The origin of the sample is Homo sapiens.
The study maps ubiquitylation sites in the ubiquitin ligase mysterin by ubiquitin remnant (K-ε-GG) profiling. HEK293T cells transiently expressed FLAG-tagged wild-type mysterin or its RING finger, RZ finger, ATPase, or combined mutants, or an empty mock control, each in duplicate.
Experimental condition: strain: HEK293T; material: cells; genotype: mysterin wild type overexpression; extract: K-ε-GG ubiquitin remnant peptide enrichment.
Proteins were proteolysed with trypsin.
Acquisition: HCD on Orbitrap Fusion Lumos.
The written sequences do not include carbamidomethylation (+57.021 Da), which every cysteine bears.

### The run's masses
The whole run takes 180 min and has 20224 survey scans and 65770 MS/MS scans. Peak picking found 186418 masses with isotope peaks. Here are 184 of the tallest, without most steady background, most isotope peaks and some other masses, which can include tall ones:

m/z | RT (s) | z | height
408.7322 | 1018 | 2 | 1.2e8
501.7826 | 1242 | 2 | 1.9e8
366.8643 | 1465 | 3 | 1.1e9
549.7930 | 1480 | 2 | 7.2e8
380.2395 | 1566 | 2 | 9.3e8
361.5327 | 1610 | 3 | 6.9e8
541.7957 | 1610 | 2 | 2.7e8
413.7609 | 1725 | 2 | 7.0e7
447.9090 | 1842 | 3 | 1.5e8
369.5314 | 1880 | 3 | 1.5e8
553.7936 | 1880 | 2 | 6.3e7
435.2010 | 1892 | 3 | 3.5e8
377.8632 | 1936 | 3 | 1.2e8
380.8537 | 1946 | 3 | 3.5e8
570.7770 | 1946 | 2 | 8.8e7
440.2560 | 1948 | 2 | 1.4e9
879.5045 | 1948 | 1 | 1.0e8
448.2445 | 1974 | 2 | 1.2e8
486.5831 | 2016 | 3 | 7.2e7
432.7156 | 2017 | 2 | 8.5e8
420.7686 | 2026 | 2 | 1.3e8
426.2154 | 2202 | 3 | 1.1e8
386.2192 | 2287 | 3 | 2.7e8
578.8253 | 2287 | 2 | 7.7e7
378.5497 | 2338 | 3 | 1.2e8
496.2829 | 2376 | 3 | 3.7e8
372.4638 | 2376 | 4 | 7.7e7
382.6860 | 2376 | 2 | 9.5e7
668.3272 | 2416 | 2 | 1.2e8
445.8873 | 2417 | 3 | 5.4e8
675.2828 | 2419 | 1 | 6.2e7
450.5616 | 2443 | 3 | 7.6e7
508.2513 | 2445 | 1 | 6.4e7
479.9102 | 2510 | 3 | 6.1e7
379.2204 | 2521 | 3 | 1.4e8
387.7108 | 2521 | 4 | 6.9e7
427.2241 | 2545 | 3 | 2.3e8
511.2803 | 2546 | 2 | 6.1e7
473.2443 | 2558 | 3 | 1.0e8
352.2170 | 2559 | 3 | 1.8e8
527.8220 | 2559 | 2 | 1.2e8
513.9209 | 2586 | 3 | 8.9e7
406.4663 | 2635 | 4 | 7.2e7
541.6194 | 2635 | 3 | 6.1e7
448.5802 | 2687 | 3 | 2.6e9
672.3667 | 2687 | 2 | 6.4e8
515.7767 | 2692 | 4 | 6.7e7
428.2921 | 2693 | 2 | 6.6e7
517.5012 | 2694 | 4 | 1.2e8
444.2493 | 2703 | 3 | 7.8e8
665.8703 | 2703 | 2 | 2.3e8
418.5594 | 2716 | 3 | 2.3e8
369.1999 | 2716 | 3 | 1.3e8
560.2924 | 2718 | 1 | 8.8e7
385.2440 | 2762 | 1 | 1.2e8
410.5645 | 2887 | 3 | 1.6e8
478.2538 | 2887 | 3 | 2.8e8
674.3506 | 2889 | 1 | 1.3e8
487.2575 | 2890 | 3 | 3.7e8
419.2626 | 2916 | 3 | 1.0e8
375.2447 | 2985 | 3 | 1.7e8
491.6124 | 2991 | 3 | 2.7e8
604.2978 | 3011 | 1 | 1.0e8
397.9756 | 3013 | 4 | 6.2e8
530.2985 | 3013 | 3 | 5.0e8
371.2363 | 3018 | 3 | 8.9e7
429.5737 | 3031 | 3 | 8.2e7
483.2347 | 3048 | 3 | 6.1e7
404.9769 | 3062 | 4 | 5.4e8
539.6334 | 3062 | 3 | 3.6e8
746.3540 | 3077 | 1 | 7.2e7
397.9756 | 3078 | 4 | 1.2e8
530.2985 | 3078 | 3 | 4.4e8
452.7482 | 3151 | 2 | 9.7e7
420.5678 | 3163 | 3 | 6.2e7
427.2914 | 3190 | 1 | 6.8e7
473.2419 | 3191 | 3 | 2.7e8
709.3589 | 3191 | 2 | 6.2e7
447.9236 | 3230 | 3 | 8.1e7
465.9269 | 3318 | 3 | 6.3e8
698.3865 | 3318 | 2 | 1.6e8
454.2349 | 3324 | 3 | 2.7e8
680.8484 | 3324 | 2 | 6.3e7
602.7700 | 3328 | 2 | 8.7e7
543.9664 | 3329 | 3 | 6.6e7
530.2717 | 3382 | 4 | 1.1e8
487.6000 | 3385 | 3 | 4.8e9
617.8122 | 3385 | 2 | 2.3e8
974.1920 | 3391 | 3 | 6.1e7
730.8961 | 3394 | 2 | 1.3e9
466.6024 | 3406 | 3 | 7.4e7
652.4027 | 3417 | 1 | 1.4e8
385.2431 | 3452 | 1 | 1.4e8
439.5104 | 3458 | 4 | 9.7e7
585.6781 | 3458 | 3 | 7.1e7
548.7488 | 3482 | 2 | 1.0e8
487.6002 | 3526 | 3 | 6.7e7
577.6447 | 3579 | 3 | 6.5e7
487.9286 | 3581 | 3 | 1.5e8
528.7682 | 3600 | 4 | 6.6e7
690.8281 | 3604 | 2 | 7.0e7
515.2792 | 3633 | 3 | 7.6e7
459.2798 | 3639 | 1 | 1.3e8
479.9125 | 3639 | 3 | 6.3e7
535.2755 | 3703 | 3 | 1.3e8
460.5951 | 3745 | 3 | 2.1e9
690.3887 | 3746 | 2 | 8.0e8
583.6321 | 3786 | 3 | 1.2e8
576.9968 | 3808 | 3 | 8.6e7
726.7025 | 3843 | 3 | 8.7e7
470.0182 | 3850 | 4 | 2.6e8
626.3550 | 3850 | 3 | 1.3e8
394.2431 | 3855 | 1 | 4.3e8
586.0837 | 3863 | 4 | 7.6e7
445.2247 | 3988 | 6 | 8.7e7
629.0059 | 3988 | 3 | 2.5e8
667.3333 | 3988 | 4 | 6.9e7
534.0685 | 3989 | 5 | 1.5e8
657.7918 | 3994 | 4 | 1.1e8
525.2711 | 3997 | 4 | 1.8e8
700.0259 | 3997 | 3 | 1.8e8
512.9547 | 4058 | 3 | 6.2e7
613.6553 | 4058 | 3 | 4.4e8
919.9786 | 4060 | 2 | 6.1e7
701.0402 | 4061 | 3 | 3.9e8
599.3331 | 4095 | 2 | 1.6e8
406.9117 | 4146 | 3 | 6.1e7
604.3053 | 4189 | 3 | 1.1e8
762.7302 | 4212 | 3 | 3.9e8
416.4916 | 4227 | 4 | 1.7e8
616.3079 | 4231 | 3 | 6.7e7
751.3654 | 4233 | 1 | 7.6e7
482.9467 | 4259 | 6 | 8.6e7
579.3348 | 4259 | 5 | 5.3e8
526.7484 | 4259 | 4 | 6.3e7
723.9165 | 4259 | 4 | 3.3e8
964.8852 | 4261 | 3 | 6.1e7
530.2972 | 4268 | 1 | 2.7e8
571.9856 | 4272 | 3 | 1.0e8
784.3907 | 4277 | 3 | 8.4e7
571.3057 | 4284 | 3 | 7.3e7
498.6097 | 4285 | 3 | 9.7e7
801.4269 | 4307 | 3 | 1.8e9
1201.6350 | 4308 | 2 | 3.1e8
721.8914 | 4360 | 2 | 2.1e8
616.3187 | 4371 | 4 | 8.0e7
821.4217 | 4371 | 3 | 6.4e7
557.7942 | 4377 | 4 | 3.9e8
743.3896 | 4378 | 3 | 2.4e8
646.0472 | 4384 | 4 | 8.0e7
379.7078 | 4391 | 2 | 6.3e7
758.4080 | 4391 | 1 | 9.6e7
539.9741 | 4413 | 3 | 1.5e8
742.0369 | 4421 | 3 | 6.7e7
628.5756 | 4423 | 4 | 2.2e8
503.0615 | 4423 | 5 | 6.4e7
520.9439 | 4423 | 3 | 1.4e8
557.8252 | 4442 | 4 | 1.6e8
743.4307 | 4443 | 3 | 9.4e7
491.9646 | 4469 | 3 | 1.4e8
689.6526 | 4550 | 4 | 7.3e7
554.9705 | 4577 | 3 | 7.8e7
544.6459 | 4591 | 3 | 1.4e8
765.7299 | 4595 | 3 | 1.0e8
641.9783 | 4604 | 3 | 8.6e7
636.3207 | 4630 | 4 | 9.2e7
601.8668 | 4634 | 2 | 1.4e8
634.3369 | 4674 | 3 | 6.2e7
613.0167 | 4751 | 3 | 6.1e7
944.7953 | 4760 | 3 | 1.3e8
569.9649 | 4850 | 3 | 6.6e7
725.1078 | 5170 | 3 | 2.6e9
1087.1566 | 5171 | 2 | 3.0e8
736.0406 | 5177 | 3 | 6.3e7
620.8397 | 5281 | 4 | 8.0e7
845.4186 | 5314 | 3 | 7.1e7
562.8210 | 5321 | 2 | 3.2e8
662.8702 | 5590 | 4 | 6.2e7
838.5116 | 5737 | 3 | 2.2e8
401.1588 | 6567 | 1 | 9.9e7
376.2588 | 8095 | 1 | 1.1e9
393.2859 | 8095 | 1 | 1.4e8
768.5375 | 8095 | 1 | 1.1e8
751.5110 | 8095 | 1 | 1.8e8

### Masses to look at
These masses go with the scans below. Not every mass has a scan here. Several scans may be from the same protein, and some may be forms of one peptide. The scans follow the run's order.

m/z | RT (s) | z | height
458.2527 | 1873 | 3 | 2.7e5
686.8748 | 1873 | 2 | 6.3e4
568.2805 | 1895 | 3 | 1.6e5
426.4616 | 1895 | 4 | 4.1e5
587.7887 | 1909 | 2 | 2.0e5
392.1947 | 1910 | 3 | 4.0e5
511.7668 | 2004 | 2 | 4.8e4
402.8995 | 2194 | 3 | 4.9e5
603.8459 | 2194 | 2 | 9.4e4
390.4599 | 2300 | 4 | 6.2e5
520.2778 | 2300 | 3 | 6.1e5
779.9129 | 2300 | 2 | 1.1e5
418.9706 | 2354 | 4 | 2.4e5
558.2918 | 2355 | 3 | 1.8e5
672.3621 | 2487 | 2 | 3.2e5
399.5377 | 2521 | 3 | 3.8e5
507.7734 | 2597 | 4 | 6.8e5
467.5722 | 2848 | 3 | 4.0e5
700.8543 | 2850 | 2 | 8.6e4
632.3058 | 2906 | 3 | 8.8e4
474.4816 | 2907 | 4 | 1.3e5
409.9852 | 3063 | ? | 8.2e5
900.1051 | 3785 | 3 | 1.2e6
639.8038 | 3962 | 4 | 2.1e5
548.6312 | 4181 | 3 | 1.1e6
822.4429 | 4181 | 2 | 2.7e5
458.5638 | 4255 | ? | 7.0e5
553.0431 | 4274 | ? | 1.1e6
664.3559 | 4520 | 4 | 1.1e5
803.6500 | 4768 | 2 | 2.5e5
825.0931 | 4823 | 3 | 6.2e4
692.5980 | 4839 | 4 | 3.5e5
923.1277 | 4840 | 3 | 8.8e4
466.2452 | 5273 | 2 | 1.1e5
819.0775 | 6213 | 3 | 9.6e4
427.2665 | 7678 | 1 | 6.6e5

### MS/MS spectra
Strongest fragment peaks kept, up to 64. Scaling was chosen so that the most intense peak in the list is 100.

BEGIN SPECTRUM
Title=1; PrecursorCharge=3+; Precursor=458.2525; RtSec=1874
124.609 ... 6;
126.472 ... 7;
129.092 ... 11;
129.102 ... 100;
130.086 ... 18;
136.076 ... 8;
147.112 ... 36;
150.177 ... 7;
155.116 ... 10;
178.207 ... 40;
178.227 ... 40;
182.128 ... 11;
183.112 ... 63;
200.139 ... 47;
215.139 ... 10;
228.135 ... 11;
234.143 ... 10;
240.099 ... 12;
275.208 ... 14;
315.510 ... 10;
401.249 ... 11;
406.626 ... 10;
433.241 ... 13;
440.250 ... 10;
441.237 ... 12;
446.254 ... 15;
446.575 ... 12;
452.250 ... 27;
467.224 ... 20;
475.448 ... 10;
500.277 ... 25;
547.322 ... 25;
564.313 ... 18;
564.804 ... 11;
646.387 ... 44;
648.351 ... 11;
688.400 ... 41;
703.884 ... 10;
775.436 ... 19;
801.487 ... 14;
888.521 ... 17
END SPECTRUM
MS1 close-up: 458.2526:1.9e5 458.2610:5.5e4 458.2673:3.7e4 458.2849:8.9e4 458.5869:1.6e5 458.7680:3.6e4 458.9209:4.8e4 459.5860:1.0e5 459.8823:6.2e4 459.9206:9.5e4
Peak annotations:
- y1, 147.112
- y2, 275.208
- y4, 646.387
- y5, 775.436
- y6, 888.521
- b2, 228.135
- y1-H2O, 129.102
- y1-NH3, 130.086
- y7-NH3²⁺, 500.277
- y8-H2O²⁺, 564.313
- y8-NH3²⁺, 564.804
- b4-H2O, 467.224
- a2, 200.139
- precursor-H2O³⁺, 452.250
First choice: QVEQLEK[+114.0429]EKK, strong, 85% or QVEQLEKEK[+114.0429]K, very weak, 15%
The fragments leave the site open.
From: Eukaryotic translation initiation factor 3 subunit A (EIF3A, Q14152)

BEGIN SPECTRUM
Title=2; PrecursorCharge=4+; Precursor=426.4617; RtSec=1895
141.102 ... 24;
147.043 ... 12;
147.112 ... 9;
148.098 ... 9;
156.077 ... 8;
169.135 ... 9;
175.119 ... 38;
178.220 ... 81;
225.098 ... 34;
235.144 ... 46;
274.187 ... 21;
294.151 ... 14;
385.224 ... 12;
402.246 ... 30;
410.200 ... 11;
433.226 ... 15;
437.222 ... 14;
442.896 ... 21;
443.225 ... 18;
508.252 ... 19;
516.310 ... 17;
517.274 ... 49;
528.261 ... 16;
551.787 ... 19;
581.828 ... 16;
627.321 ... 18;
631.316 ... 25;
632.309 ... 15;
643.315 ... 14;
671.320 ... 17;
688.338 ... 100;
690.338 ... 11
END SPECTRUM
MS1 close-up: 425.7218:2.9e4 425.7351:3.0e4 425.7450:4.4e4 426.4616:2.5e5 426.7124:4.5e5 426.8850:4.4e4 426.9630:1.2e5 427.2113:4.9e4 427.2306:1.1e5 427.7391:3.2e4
Peak annotations:
- y1, 175.119
- y2, 274.187
- y3, 402.246
- y4, 517.274
- y5, 631.316
- y6, 688.338
- b9²⁺, 508.252
- y3-NH3, 385.224
- a2, 235.144
- internal-SH, 225.098
First choice: YVSHGATGK[+114.0429]GNDQVR, strong, 90%
From: Argininosuccinate synthase (ASS1, P00966)

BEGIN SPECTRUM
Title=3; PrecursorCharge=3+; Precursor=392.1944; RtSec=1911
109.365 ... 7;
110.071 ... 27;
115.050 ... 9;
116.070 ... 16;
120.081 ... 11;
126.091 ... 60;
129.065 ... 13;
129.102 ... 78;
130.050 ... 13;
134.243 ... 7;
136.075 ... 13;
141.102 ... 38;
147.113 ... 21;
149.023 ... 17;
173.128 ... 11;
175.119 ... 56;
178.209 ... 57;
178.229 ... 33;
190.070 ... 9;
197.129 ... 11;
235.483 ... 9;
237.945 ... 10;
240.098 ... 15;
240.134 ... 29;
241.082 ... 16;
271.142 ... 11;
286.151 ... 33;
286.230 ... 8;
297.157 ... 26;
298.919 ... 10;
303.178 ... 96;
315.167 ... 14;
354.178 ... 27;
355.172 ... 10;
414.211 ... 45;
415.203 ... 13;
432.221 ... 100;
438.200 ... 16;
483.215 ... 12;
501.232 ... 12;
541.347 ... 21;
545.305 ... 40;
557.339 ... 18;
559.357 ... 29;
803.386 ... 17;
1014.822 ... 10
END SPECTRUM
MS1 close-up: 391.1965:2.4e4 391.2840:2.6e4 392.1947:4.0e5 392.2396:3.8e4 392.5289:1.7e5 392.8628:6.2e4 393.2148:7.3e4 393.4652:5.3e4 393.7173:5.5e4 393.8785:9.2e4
Peak annotations:
- y1, 175.119
- y2, 303.178
- y3, 432.221
- y4, 545.305
- y6, 803.386
- b3, 501.232
- y2-NH3, 286.151
- y3-H2O, 414.211
- b2-H2O, 354.178
- b3-H2O, 483.215
First choice: EK[+114.0429]EELEQR, very strong, 99%
From: Eukaryotic translation initiation factor 3 subunit A (EIF3A, Q14152)

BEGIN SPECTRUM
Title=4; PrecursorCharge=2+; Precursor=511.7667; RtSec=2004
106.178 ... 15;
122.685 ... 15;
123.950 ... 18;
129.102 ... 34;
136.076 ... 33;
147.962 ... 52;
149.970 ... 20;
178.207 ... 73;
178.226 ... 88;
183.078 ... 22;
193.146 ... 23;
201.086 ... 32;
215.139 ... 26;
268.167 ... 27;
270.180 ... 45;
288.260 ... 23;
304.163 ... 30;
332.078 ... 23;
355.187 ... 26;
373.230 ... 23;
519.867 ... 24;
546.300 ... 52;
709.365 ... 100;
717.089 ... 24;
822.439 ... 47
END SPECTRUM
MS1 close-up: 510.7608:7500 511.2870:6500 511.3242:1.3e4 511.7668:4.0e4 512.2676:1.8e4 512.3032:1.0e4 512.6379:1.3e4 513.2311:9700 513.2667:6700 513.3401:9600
Peak annotations:
- y2, 304.163
- y3, 546.300
- y4, 709.365
- y4²⁺, 355.187
- y5, 822.439
- b2, 201.086
- b2-H2O, 183.078
- imm(Y), 136.076
First choice: EAIYK[+114.0429]ER, very strong, 99%
From: ATP-dependent DNA/RNA helicase DHX36 (DHX36, Q9H2U1)

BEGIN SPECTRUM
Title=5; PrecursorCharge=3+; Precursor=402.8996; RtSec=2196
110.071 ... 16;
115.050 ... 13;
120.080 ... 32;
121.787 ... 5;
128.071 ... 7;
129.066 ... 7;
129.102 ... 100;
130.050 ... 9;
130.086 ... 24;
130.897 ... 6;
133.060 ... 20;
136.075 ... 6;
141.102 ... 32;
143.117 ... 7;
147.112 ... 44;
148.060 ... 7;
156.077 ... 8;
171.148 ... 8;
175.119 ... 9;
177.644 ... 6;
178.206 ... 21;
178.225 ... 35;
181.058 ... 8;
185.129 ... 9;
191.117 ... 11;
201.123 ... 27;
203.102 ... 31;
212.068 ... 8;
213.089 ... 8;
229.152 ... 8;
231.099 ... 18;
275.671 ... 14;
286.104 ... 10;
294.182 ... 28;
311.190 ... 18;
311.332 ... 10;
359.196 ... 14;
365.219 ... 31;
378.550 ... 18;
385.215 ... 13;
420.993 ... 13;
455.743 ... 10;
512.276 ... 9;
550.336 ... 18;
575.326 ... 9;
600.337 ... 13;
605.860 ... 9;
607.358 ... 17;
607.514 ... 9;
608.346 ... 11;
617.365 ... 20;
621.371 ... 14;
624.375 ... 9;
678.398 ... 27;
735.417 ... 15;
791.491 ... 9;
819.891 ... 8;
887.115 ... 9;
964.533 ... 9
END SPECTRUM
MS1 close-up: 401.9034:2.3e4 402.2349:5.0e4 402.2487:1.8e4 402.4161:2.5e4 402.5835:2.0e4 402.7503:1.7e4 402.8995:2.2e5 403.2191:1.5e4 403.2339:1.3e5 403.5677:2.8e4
Peak annotations:
- y1, 147.112
- y2, 294.182
- y3, 365.219
- y4, 607.358
- y5, 678.398
- y6, 735.417
- b3, 359.196
- b6, 600.337
- y1-H2O, 129.102
- y1-NH3, 130.086
- b5-NH3, 512.276
- imm(F), 120.080
First choice: KTELGAK[+114.0429]AFK, very strong, 99%
From: Eukaryotic translation initiation factor 3 subunit A (EIF3A, Q14152)

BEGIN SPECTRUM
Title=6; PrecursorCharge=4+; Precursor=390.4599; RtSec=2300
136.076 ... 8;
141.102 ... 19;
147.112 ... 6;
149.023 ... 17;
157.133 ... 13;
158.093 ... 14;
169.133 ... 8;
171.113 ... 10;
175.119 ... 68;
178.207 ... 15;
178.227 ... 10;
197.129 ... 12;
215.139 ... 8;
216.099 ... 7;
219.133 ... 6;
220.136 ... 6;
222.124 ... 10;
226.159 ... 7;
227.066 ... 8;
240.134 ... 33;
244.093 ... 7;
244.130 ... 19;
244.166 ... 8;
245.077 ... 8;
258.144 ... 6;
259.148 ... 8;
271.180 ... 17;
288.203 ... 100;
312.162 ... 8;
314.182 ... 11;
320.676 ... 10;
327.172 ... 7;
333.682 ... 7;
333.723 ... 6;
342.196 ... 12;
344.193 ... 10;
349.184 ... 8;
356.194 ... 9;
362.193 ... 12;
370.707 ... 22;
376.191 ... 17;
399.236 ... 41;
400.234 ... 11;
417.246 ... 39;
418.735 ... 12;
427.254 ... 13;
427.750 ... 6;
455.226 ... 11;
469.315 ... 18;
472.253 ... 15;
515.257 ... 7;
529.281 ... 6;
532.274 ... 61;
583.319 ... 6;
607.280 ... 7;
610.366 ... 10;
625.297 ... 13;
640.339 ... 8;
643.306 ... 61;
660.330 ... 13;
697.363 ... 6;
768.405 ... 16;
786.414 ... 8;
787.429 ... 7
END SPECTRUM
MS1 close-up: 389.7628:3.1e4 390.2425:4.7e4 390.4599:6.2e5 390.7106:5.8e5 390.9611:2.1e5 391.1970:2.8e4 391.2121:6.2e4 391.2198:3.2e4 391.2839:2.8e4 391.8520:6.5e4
Peak annotations:
- y1, 175.119
- y2, 288.203
- y3, 417.246
- y4, 532.274
- y5, 660.330
- b2, 258.144
- b6, 786.414
- y1-NH3, 158.093
- y2-NH3, 271.180
- y3-H2O, 399.236
- y5-NH3, 643.306
- b2-H2O, 240.134
- b3-H2O, 327.172
- b4-H2O, 455.226
- b5-H2O, 697.363
- b5-H2O²⁺, 349.184
- b6-H2O, 768.405
- internal-SQ, 216.099
- internal-DE-H2O, 227.066
- internal-QD, 244.093
- internal-DE, 245.077
- internal-K[+114.0429]A, 314.182
- internal-KSQ, 344.193
First choice: EKSQK[+114.0429]AIQDEIR, very strong, 98%
From: Mitotic spindle assembly checkpoint protein MAD2A (MAD2L1, Q13257)

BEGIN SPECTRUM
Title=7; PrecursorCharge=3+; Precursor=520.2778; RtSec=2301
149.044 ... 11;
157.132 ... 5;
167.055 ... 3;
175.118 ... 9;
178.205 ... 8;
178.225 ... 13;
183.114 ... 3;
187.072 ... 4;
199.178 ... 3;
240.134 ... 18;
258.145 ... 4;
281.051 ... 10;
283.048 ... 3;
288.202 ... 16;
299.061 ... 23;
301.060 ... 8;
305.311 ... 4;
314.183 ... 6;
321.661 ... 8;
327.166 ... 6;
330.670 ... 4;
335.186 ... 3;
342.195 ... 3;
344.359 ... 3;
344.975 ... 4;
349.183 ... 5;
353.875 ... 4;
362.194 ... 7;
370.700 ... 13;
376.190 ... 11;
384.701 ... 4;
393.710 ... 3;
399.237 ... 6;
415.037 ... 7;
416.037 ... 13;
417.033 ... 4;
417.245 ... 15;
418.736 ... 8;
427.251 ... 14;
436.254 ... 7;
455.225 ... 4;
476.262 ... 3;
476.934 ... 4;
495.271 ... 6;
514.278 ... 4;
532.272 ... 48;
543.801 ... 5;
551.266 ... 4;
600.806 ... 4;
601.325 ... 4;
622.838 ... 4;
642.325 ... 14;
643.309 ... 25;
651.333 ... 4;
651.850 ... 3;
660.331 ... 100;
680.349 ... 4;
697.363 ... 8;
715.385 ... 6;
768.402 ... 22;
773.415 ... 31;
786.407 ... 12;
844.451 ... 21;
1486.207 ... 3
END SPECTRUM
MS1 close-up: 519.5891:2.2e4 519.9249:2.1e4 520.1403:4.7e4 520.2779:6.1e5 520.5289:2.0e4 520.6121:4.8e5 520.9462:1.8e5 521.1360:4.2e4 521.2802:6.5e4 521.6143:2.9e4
Same neutral mass as scan 6, at another charge and at about the same time. Recurring here: scan 6's b2, b6, y1, y2, y3, y4 and y5.
Peak annotations:
- y1, 175.118
- y2, 288.202
- y3, 417.245
- y4, 532.272
- y5, 660.331
- y5²⁺, 330.670
- y6, 773.415
- y7, 844.451
- y8²⁺, 543.801
- y10²⁺, 651.333
- b2, 258.145
- b5, 715.385
- b6, 786.407
- b6²⁺, 393.710
- b8²⁺, 514.278
- y3-H2O, 399.237
- y5-H2O, 642.325
- y5-NH3, 643.309
- y5-H2O²⁺, 321.661
- b2-H2O, 240.134
- b3-H2O, 327.166
- b4-H2O, 455.225
- b5-H2O, 697.363
- b5-H2O²⁺, 349.183
- b6-H2O, 768.402
- b6-H2O²⁺, 384.701
- internal-K[+114.0429]A, 314.183
First choice: EKSQK[+114.0429]AIQDEIR, very strong, 99%
From: Mitotic spindle assembly checkpoint protein MAD2A (MAD2L1, Q13257)

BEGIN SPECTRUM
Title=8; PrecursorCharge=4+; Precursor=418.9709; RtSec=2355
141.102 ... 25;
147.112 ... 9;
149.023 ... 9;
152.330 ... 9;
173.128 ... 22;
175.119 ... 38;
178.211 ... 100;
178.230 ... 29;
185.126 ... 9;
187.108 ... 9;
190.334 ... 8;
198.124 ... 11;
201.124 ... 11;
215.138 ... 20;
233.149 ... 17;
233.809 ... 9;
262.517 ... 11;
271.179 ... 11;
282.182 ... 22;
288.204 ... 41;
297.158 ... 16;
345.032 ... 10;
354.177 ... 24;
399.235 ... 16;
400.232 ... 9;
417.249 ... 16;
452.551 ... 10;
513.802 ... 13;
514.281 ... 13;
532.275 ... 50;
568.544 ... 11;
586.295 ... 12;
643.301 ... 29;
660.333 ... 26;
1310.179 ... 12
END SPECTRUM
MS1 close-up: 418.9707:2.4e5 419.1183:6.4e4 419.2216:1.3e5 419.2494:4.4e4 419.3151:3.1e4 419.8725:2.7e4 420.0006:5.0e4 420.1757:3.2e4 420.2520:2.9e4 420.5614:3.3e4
Peak annotations:
- y1, 175.119
- y2, 288.204
- y3, 417.249
- y4, 532.275
- y5, 660.333
- y2-NH3, 271.179
- y3-H2O, 399.235
- y5-NH3, 643.301
- b2-H2O, 354.177
First choice: EK[+114.0429]SQK[+114.0429]AIQDEIR, weak, 40%
From: Mitotic spindle assembly checkpoint protein MAD2A (MAD2L1, Q13257), if the peptide is right

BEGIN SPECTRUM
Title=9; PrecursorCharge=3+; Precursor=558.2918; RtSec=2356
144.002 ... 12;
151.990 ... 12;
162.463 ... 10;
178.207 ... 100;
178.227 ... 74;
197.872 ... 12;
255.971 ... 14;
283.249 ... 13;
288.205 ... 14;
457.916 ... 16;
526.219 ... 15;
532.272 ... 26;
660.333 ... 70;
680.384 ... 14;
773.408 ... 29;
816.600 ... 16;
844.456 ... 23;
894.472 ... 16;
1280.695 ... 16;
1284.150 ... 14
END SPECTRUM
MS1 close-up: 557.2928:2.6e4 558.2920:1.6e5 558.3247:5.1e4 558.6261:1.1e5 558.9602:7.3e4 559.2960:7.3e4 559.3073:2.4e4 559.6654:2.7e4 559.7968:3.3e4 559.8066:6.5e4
Peak annotations:
- y2, 288.205
- y4, 532.272
- y5, 660.333
- y6, 773.408
- y7, 844.456
First choice: EK[+114.0429]SQK[+114.0429]AIQDEIR, weak, 40%
From: Mitotic spindle assembly checkpoint protein MAD2A (MAD2L1, Q13257), if the peptide is right

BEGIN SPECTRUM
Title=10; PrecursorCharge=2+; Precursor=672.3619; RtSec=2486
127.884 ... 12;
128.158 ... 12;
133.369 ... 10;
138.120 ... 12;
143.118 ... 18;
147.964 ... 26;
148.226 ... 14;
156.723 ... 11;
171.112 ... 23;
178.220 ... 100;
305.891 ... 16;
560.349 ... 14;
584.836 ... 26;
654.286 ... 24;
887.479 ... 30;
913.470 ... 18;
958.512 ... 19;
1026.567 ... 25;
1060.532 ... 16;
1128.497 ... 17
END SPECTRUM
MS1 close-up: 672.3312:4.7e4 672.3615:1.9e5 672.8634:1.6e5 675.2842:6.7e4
Peak annotations: -
First choice: no reliable match

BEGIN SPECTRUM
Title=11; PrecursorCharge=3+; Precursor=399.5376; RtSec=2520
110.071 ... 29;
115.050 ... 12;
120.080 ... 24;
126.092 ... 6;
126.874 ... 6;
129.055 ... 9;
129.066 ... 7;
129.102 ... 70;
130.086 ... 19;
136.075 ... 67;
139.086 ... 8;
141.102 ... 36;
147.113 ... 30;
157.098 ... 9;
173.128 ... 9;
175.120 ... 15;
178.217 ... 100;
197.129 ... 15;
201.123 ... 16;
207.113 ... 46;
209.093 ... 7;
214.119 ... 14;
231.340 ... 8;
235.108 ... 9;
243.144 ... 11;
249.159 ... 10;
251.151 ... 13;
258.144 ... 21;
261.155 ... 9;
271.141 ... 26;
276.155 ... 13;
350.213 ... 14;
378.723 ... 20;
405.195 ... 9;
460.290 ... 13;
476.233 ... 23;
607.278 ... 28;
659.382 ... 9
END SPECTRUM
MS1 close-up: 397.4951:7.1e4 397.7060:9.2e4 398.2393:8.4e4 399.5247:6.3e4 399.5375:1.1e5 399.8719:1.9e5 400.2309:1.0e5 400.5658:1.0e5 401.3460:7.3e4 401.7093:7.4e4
Peak annotations:
- y1, 147.113
- y2, 276.155
- y3, 405.195
- y4, 476.233
- y5, 607.278
- b2, 235.108
- y1-H2O, 129.102
- y1-NH3, 130.086
- y2-H2O, 258.144
- a2, 207.113
- imm(Y), 136.075
First choice: AYLK[+114.0429]MAEEK, very strong, 98%
From: Eukaryotic translation initiation factor 3 subunit A (EIF3A, Q14152)

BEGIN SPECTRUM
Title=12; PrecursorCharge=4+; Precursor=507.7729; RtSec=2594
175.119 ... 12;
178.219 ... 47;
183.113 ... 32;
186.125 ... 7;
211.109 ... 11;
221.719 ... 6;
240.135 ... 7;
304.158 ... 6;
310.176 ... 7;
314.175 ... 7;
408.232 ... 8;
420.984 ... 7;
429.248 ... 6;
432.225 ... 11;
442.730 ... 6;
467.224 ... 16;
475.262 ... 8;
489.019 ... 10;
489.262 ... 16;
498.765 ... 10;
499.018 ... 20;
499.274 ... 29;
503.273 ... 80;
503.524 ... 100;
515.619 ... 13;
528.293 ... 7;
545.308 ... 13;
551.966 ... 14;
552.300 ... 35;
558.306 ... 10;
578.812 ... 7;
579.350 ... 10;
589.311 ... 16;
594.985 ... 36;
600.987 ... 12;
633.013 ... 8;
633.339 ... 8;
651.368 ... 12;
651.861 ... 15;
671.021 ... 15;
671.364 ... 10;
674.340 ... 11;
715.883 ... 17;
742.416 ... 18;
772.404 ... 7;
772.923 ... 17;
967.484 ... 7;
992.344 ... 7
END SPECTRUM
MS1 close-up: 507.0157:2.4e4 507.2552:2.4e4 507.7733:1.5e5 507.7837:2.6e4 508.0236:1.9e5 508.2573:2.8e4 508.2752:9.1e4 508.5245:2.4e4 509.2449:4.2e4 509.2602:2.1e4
Peak annotations:
- y1, 175.119
- y2, 304.158
- y3, 432.225
- y4, 545.308
- y5, 674.340
- y9²⁺, 651.368
- y10²⁺, 715.883
- y13³⁺, 600.987
- y8-NH3²⁺, 578.812
- b2-NH3, 211.109
- b4-H2O, 467.224
- b8-NH3, 967.484
- precursor-H2O⁴⁺, 503.273
- precursor-NH3⁴⁺, 503.524
First choice: QVEQLEKEKK[+114.0429]ELQER, weak, 40% or QVEQLEK[+114.0429]EKKELQER, very weak, 35% or QVEQLEKEK[+114.0429]KELQER, very weak, 20%
The fragments leave the site open.
From: Eukaryotic translation initiation factor 3 subunit A (EIF3A, Q14152)

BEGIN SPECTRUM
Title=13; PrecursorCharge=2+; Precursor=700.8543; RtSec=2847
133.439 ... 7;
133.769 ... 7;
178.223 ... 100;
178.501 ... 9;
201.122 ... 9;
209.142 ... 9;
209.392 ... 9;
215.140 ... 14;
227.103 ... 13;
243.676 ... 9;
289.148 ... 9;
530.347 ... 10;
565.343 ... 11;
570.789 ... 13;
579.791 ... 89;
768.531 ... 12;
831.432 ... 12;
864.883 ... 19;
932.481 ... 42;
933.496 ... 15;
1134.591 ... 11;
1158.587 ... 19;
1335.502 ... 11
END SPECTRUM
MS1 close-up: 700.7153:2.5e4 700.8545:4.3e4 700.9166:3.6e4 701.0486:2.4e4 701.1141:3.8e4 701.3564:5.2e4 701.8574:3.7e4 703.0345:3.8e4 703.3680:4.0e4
Peak annotations:
- y3, 530.347
- y6, 831.432
- y7, 932.481
- y9, 1158.587
- y9²⁺, 579.791
- y9-H2O²⁺, 570.789
- a2, 215.140
- internal-PE, 227.103
First choice: ELPETDADLK[+114.0429]R, strong, 90%
From: Histone PARylation factor 1 (HPF1, Q9NWY4) (or a close relative)

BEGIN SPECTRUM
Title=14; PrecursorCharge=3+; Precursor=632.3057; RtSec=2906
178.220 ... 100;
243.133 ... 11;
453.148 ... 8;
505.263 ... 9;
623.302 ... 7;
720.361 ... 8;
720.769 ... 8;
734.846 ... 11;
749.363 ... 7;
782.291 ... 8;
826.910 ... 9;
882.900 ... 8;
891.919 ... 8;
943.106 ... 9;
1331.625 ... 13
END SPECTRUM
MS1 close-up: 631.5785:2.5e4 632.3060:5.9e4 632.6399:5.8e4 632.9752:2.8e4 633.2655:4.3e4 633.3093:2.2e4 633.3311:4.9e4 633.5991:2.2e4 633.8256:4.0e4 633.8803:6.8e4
Peak annotations:
- y5, 720.361
- y10, 1331.625
- y11²⁺, 734.846
- b2, 243.133
- y14-NH3²⁺, 882.900
First choice: IESPHPVDWNDTK[+114.0429]SR, strong, 90%
From: ATP-dependent DNA/RNA helicase DHX36 (DHX36, Q9H2U1)

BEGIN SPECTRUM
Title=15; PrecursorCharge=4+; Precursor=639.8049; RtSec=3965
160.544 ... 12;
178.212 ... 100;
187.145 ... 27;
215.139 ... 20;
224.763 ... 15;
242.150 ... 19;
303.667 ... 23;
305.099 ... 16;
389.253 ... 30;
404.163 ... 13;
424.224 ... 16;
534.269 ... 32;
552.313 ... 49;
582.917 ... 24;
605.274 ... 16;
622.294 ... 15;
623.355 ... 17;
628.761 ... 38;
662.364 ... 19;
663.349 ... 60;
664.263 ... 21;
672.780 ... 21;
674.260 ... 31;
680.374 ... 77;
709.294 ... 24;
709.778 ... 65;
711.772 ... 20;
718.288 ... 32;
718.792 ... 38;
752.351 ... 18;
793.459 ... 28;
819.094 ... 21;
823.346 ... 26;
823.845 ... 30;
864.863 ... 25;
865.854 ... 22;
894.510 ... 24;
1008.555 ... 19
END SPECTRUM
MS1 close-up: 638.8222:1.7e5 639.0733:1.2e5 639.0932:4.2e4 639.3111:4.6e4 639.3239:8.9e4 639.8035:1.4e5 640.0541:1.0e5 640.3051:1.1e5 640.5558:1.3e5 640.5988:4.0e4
Peak annotations:
- y2, 389.253
- y3, 552.313
- y4, 680.374
- y5, 793.459
- y6, 894.510
- y7, 1008.555
- b11²⁺, 718.288
- y4-H2O, 662.364
- y4-NH3, 663.349
- b10-NH3²⁺, 674.260
- b11-H2O²⁺, 709.294
- b11-NH3²⁺, 709.778
- b13-NH3²⁺, 823.346
- internal-TL-CO, 187.145
- internal-TL, 215.139
- internal-LQ, 242.150
- internal-QYK[+114.0429], 534.269
- b11²⁺ 13C, 718.792
- b13-NH3²⁺ 13C, 823.845
First choice: QHQTMMHYFCALNTLQYK[+114.0429]K, strong, 85%
From: DCC-interacting protein 13-alpha (APPL1, Q9UKG1)

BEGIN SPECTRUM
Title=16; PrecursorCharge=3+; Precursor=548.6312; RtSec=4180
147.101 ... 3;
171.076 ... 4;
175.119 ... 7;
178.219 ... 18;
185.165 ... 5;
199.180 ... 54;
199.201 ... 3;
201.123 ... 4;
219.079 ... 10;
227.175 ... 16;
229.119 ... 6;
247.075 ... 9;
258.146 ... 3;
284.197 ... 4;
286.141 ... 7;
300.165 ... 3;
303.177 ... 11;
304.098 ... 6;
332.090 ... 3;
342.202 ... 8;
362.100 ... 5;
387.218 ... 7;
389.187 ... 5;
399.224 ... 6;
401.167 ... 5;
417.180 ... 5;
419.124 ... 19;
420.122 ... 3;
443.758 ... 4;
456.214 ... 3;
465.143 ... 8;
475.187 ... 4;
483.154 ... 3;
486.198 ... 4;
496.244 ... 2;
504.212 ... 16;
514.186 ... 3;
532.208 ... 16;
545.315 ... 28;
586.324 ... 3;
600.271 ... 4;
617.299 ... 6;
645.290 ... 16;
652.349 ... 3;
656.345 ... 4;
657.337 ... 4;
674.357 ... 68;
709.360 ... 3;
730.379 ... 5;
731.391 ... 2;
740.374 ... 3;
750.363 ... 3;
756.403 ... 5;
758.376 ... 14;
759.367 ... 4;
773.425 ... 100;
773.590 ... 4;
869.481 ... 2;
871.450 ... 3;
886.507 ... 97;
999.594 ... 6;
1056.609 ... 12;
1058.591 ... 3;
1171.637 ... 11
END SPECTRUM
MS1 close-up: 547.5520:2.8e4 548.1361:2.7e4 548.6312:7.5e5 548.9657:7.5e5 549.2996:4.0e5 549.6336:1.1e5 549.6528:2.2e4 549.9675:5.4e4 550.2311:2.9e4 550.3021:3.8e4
Peak annotations:
- y1, 175.119
- y2, 303.177
- y3, 545.315
- y4, 674.357
- y5, 773.425
- y5²⁺, 387.218
- y6, 886.507
- y6²⁺, 443.758
- y7, 999.594
- y8, 1056.609
- y9, 1171.637
- y9²⁺, 586.324
- y11²⁺, 709.360
- b2, 227.175
- b3, 342.202
- b6, 645.290
- b7, 758.376
- b8, 871.450
- y4-H2O, 656.345
- y4-NH3, 657.337
- y5-NH3, 756.403
- y6-NH3, 869.481
- a2, 199.180
- a6, 617.299
- a7, 730.379
- internal-LD-CO, 201.123
- internal-DM-CO, 219.079
- internal-LD, 229.119
- internal-DM, 247.075
- internal-GII, 284.197
- internal-DGI, 286.141
- internal-MDG, 304.098
- internal-DMD, 362.100
- internal-DGII, 399.224
- internal-MDGI, 417.180
- internal-DMDG, 419.124
- internal-LDMD, 475.187
First choice: LLDMDGIIVEK[+114.0429]QR, very strong, 99%
From: Eukaryotic translation initiation factor 3 subunit A (EIF3A, Q14152)

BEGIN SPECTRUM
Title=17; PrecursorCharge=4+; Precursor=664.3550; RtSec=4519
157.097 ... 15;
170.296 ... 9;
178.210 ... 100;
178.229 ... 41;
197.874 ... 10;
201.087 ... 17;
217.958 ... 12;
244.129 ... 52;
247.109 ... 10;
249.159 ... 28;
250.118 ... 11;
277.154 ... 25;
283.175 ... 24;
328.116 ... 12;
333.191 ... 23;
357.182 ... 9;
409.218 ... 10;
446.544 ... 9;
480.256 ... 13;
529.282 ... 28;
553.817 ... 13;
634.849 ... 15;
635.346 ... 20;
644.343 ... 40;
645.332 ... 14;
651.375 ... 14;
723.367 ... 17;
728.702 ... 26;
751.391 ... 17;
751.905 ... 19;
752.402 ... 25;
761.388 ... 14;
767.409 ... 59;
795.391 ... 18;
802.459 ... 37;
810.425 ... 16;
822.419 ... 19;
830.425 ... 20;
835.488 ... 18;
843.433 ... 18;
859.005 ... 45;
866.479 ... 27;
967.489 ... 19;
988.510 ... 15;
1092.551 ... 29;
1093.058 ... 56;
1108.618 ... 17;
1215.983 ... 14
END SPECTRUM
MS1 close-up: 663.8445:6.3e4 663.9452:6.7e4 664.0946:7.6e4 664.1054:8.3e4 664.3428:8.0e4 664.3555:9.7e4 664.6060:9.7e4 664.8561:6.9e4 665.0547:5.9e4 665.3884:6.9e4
Peak annotations:
- y2, 333.191
- y3, 480.256
- y6, 767.409
- y7, 866.479
- y8, 1108.618
- b11²⁺, 634.849
- y17-H2O²⁺, 1093.058
- b11²⁺ 13C, 635.346
First choice: KPPKPQLMANYYNK[+114.0429]VSTVFWK picked at isotope +1, weak, 50% or KPPK[+114.0429]PQLMANYYNKVSTVFWK picked at isotope +1, very weak, 20% or K[+114.0429]PPKPQLMANYYNKVSTVFWK picked at isotope +1, very weak, 15%
The fragments leave the site open.
From: Eukaryotic translation initiation factor 3 subunit A (EIF3A, Q14152)

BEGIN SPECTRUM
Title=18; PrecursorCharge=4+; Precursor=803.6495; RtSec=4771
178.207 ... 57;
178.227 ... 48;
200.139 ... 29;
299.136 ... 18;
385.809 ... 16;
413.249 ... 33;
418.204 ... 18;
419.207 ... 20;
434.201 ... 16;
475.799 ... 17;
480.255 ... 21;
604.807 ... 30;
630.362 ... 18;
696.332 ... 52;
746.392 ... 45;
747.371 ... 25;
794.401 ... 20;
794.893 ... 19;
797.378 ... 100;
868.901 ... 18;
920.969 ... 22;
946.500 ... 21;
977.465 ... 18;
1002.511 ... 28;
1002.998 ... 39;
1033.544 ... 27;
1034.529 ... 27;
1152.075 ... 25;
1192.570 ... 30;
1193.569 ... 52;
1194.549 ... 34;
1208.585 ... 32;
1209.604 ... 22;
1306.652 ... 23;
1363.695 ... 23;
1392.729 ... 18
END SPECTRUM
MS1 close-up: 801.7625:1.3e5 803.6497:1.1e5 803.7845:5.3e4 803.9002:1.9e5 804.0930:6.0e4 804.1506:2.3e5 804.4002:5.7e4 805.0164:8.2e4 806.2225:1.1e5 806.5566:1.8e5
Peak annotations:
- y4, 480.255
- y6, 696.332
- y7, 797.378
- y11, 1208.585
- y11²⁺, 604.807
- b2, 200.139
- b12²⁺, 747.371
- b15²⁺, 920.969
- b16²⁺, 1002.511
- internal-PSN, 299.136
First choice: AKPEPDILEEEK[+114.0429]IYAYPSNITSETGFR, strong, 85% or AK[+114.0429]PEPDILEEEKIYAYPSNITSETGFR, very weak, 5%
The fragments leave the site open.
From: Transmembrane protein 192 (TMEM192, Q8IY95)

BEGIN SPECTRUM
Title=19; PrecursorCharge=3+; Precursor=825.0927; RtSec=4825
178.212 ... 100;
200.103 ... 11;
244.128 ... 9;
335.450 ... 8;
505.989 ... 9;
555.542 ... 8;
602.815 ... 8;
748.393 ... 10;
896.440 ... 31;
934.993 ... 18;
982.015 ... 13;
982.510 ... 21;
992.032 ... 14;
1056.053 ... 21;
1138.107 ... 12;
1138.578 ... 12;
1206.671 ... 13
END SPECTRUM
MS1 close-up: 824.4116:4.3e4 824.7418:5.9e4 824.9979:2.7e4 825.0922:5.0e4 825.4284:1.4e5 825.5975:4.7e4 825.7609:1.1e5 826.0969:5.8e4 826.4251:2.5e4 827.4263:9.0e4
Peak annotations:
- y8, 896.440
- y10, 1138.578
- y15²⁺, 934.993
- y17²⁺, 1056.053
- b3, 200.103
First choice: GAAYEIFK[+114.0429]IIDNKPSIDSYSK, moderate, 70% or GAAYEIFKIIDNK[+114.0429]PSIDSYSK, very weak, 20%
The fragments leave the site open.
From: ATP-dependent translocase ABCB1 (ABCB1, P08183)

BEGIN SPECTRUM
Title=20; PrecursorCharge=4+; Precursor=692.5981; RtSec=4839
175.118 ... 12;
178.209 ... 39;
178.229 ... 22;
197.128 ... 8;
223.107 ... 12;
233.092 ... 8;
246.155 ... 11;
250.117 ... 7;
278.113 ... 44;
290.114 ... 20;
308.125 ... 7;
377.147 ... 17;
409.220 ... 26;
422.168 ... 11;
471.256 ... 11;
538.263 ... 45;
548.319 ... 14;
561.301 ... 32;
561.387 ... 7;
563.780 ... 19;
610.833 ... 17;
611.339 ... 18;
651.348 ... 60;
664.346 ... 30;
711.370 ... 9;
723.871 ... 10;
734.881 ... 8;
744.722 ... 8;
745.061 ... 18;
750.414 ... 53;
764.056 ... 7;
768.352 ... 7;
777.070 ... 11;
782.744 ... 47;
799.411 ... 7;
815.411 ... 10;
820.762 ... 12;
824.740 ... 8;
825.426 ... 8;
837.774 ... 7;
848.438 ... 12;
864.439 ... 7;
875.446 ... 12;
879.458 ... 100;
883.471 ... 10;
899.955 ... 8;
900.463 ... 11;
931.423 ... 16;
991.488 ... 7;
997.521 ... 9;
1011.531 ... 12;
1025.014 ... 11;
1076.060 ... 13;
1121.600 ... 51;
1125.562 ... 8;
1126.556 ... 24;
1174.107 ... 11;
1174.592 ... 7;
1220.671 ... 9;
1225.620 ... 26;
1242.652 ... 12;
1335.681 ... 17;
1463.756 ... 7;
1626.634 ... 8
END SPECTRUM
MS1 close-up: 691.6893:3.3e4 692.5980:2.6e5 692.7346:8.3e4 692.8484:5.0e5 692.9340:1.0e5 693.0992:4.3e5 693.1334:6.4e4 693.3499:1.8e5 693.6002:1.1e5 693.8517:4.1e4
Peak annotations:
- y1, 175.118
- y2, 246.155
- y3, 409.220
- y4, 538.263
- y5, 651.348
- y6, 750.414
- y7, 879.458
- y8, 1121.600
- y8²⁺, 561.301
- y9, 1220.671
- y9²⁺, 610.833
- y10, 1335.681
- y11, 1463.756
- y14²⁺, 899.955
- y16²⁺, 1025.014
- y19³⁺, 782.744
- y20³⁺, 820.762
- b3, 308.125
- b4, 422.168
- y11-NH3²⁺, 723.871
- b3-H2O, 290.114
- internal-PV, 197.128
- internal-YN-CO, 250.117
- internal-YN, 278.113
- internal-VK[+114.0429]E, 471.256
- internal-PVTHI, 548.319
- y9²⁺ 13C, 611.339
- y14²⁺ 13C, 900.463
First choice: GSYNPVTHIYTAQDVK[+114.0429]EVIEYAR, very strong, 99%
From: Beta-hexosaminidase subunit alpha (HEXA, P06865)

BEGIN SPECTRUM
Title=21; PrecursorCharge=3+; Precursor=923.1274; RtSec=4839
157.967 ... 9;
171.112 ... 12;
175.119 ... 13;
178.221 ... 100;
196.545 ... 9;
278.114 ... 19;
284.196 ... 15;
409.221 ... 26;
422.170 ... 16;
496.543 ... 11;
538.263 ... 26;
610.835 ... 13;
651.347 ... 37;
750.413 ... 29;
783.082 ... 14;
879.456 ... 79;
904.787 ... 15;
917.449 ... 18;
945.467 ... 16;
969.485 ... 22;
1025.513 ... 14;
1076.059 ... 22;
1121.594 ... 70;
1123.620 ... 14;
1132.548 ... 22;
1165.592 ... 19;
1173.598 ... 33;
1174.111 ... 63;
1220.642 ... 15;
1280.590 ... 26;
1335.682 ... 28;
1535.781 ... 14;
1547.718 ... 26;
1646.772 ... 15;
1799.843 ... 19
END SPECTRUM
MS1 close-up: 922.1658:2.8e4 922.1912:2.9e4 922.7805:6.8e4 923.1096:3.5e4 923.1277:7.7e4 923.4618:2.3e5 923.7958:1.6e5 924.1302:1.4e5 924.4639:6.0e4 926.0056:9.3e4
The same neutral mass as scan 20, in a different charge state and at about the same time. The peaks in common include that scan's y3, y4, y5, y6, y7, y8, y9²⁺ and y10.
Peak annotations:
- y1, 175.119
- y3, 409.221
- y4, 538.263
- y5, 651.347
- y6, 750.413
- y7, 879.456
- y8, 1121.594
- y9, 1220.642
- y9²⁺, 610.835
- y10, 1335.682
- y19²⁺, 1173.598
- b4, 422.170
- b9, 969.485
- b10, 1132.548
- b14, 1547.718
- b15, 1646.772
- precursor-NH3³⁺, 917.449
- internal-YN, 278.114
First choice: GSYNPVTHIYTAQDVK[+114.0429]EVIEYAR, very strong, 99%
From: Beta-hexosaminidase subunit alpha (HEXA, P06865)

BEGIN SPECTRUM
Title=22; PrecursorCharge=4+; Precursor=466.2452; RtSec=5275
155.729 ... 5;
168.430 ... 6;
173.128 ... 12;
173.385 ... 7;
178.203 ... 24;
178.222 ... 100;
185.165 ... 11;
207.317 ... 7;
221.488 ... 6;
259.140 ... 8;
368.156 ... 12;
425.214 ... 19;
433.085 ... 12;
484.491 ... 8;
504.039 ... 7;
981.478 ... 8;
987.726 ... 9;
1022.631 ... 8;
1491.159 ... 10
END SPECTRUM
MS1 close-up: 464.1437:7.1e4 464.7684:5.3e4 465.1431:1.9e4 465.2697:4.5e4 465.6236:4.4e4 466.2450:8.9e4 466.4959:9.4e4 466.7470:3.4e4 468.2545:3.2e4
Peak annotations: -
First choice: unidentified

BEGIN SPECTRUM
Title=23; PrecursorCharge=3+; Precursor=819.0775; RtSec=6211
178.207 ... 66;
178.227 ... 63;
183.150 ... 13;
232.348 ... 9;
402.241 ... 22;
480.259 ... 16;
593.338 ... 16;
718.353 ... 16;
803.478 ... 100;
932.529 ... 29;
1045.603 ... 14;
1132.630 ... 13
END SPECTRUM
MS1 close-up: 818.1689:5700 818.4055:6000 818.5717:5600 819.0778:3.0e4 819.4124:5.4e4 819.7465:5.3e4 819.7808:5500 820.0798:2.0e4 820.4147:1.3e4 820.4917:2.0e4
Peak annotations:
- y4, 480.259
- y5, 593.338
- y7, 803.478
- y7²⁺, 402.241
- y8, 932.529
- y9, 1045.603
- y10, 1132.630
- b6, 718.353
First choice: SGK[+114.0429]MSLIDDDFSLEPLISAFR, strong, 90%
From: G-protein coupled receptor-associated sorting protein 2 (GPRASP2, Q96D09)

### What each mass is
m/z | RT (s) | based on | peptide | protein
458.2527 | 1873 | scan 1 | QVEQLEK[+114.0429]EKK (site uncertain) | EIF3A
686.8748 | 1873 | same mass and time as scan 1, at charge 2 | QVEQLEK[+114.0429]EKK (site uncertain) | EIF3A
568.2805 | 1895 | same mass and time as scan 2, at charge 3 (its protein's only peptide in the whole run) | YVSHGATGK[+114.0429]GNDQVR | ASS1 (rests on one peptide)
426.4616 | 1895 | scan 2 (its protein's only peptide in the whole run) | YVSHGATGK[+114.0429]GNDQVR | ASS1 (rests on one peptide)
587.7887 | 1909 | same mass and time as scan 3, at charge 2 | EK[+114.0429]EELEQR | EIF3A
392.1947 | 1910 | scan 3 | EK[+114.0429]EELEQR | EIF3A
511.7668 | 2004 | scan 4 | EAIYK[+114.0429]ER | DHX36
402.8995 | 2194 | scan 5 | KTELGAK[+114.0429]AFK | EIF3A
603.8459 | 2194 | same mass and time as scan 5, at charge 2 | KTELGAK[+114.0429]AFK | EIF3A
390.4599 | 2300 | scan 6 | EKSQK[+114.0429]AIQDEIR | MAD2L1
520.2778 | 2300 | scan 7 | EKSQK[+114.0429]AIQDEIR | MAD2L1
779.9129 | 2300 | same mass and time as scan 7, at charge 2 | EKSQK[+114.0429]AIQDEIR | MAD2L1
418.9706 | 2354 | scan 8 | EK[+114.0429]SQK[+114.0429]AIQDEIR (only a guess) | MAD2L1, if the peptide is right
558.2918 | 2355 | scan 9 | EK[+114.0429]SQK[+114.0429]AIQDEIR (only a guess) | MAD2L1, if the peptide is right
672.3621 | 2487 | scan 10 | unassigned | -
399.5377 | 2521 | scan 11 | AYLK[+114.0429]MAEEK | EIF3A
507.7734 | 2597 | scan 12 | QVEQLEKEKK[+114.0429]ELQER (site uncertain) | EIF3A
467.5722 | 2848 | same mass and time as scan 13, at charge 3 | ELPETDADLK[+114.0429]R | HPF1 (or a close relative)
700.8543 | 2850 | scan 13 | ELPETDADLK[+114.0429]R | HPF1 (or a close relative)
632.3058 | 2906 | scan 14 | IESPHPVDWNDTK[+114.0429]SR | DHX36
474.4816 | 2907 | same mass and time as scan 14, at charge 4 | IESPHPVDWNDTK[+114.0429]SR | DHX36
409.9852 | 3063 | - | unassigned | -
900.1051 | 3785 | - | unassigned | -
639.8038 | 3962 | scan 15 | QHQTMMHYFCALNTLQYK[+114.0429]K | APPL1
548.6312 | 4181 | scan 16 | LLDMDGIIVEK[+114.0429]QR | EIF3A
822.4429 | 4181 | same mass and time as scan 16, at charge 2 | LLDMDGIIVEK[+114.0429]QR | EIF3A
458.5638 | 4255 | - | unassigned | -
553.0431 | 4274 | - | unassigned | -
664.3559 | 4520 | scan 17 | KPPKPQLMANYYNK[+114.0429]VSTVFWK picked at isotope +1 (site uncertain) | EIF3A
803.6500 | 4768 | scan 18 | AKPEPDILEEEK[+114.0429]IYAYPSNITSETGFR (site uncertain) | TMEM192
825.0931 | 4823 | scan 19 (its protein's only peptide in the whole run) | GAAYEIFK[+114.0429]IIDNKPSIDSYSK (site uncertain) | ABCB1 (rests on one peptide)
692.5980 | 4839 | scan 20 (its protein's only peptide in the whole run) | GSYNPVTHIYTAQDVK[+114.0429]EVIEYAR | HEXA (rests on one peptide)
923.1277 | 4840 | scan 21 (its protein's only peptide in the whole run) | GSYNPVTHIYTAQDVK[+114.0429]EVIEYAR | HEXA (rests on one peptide)
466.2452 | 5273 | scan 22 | unassigned | -
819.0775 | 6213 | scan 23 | SGK[+114.0429]MSLIDDDFSLEPLISAFR | GPRASP2
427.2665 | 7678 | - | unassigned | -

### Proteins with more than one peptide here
- Scans 1, 3, 5, 11, 12, 16 and 17: 7 peptides of Eukaryotic translation initiation factor 3 subunit A (EIF3A, Q14152). These scans cover residues 92-100, 265-285, 341-353, 590-597, 645-654 and 673-687 of its 1382 residues.
- Scans 4 and 14: 2 peptides of ATP-dependent DNA/RNA helicase DHX36 (DHX36, Q9H2U1). These scans cover residues 436-442 and 961-975 of its 1008 residues.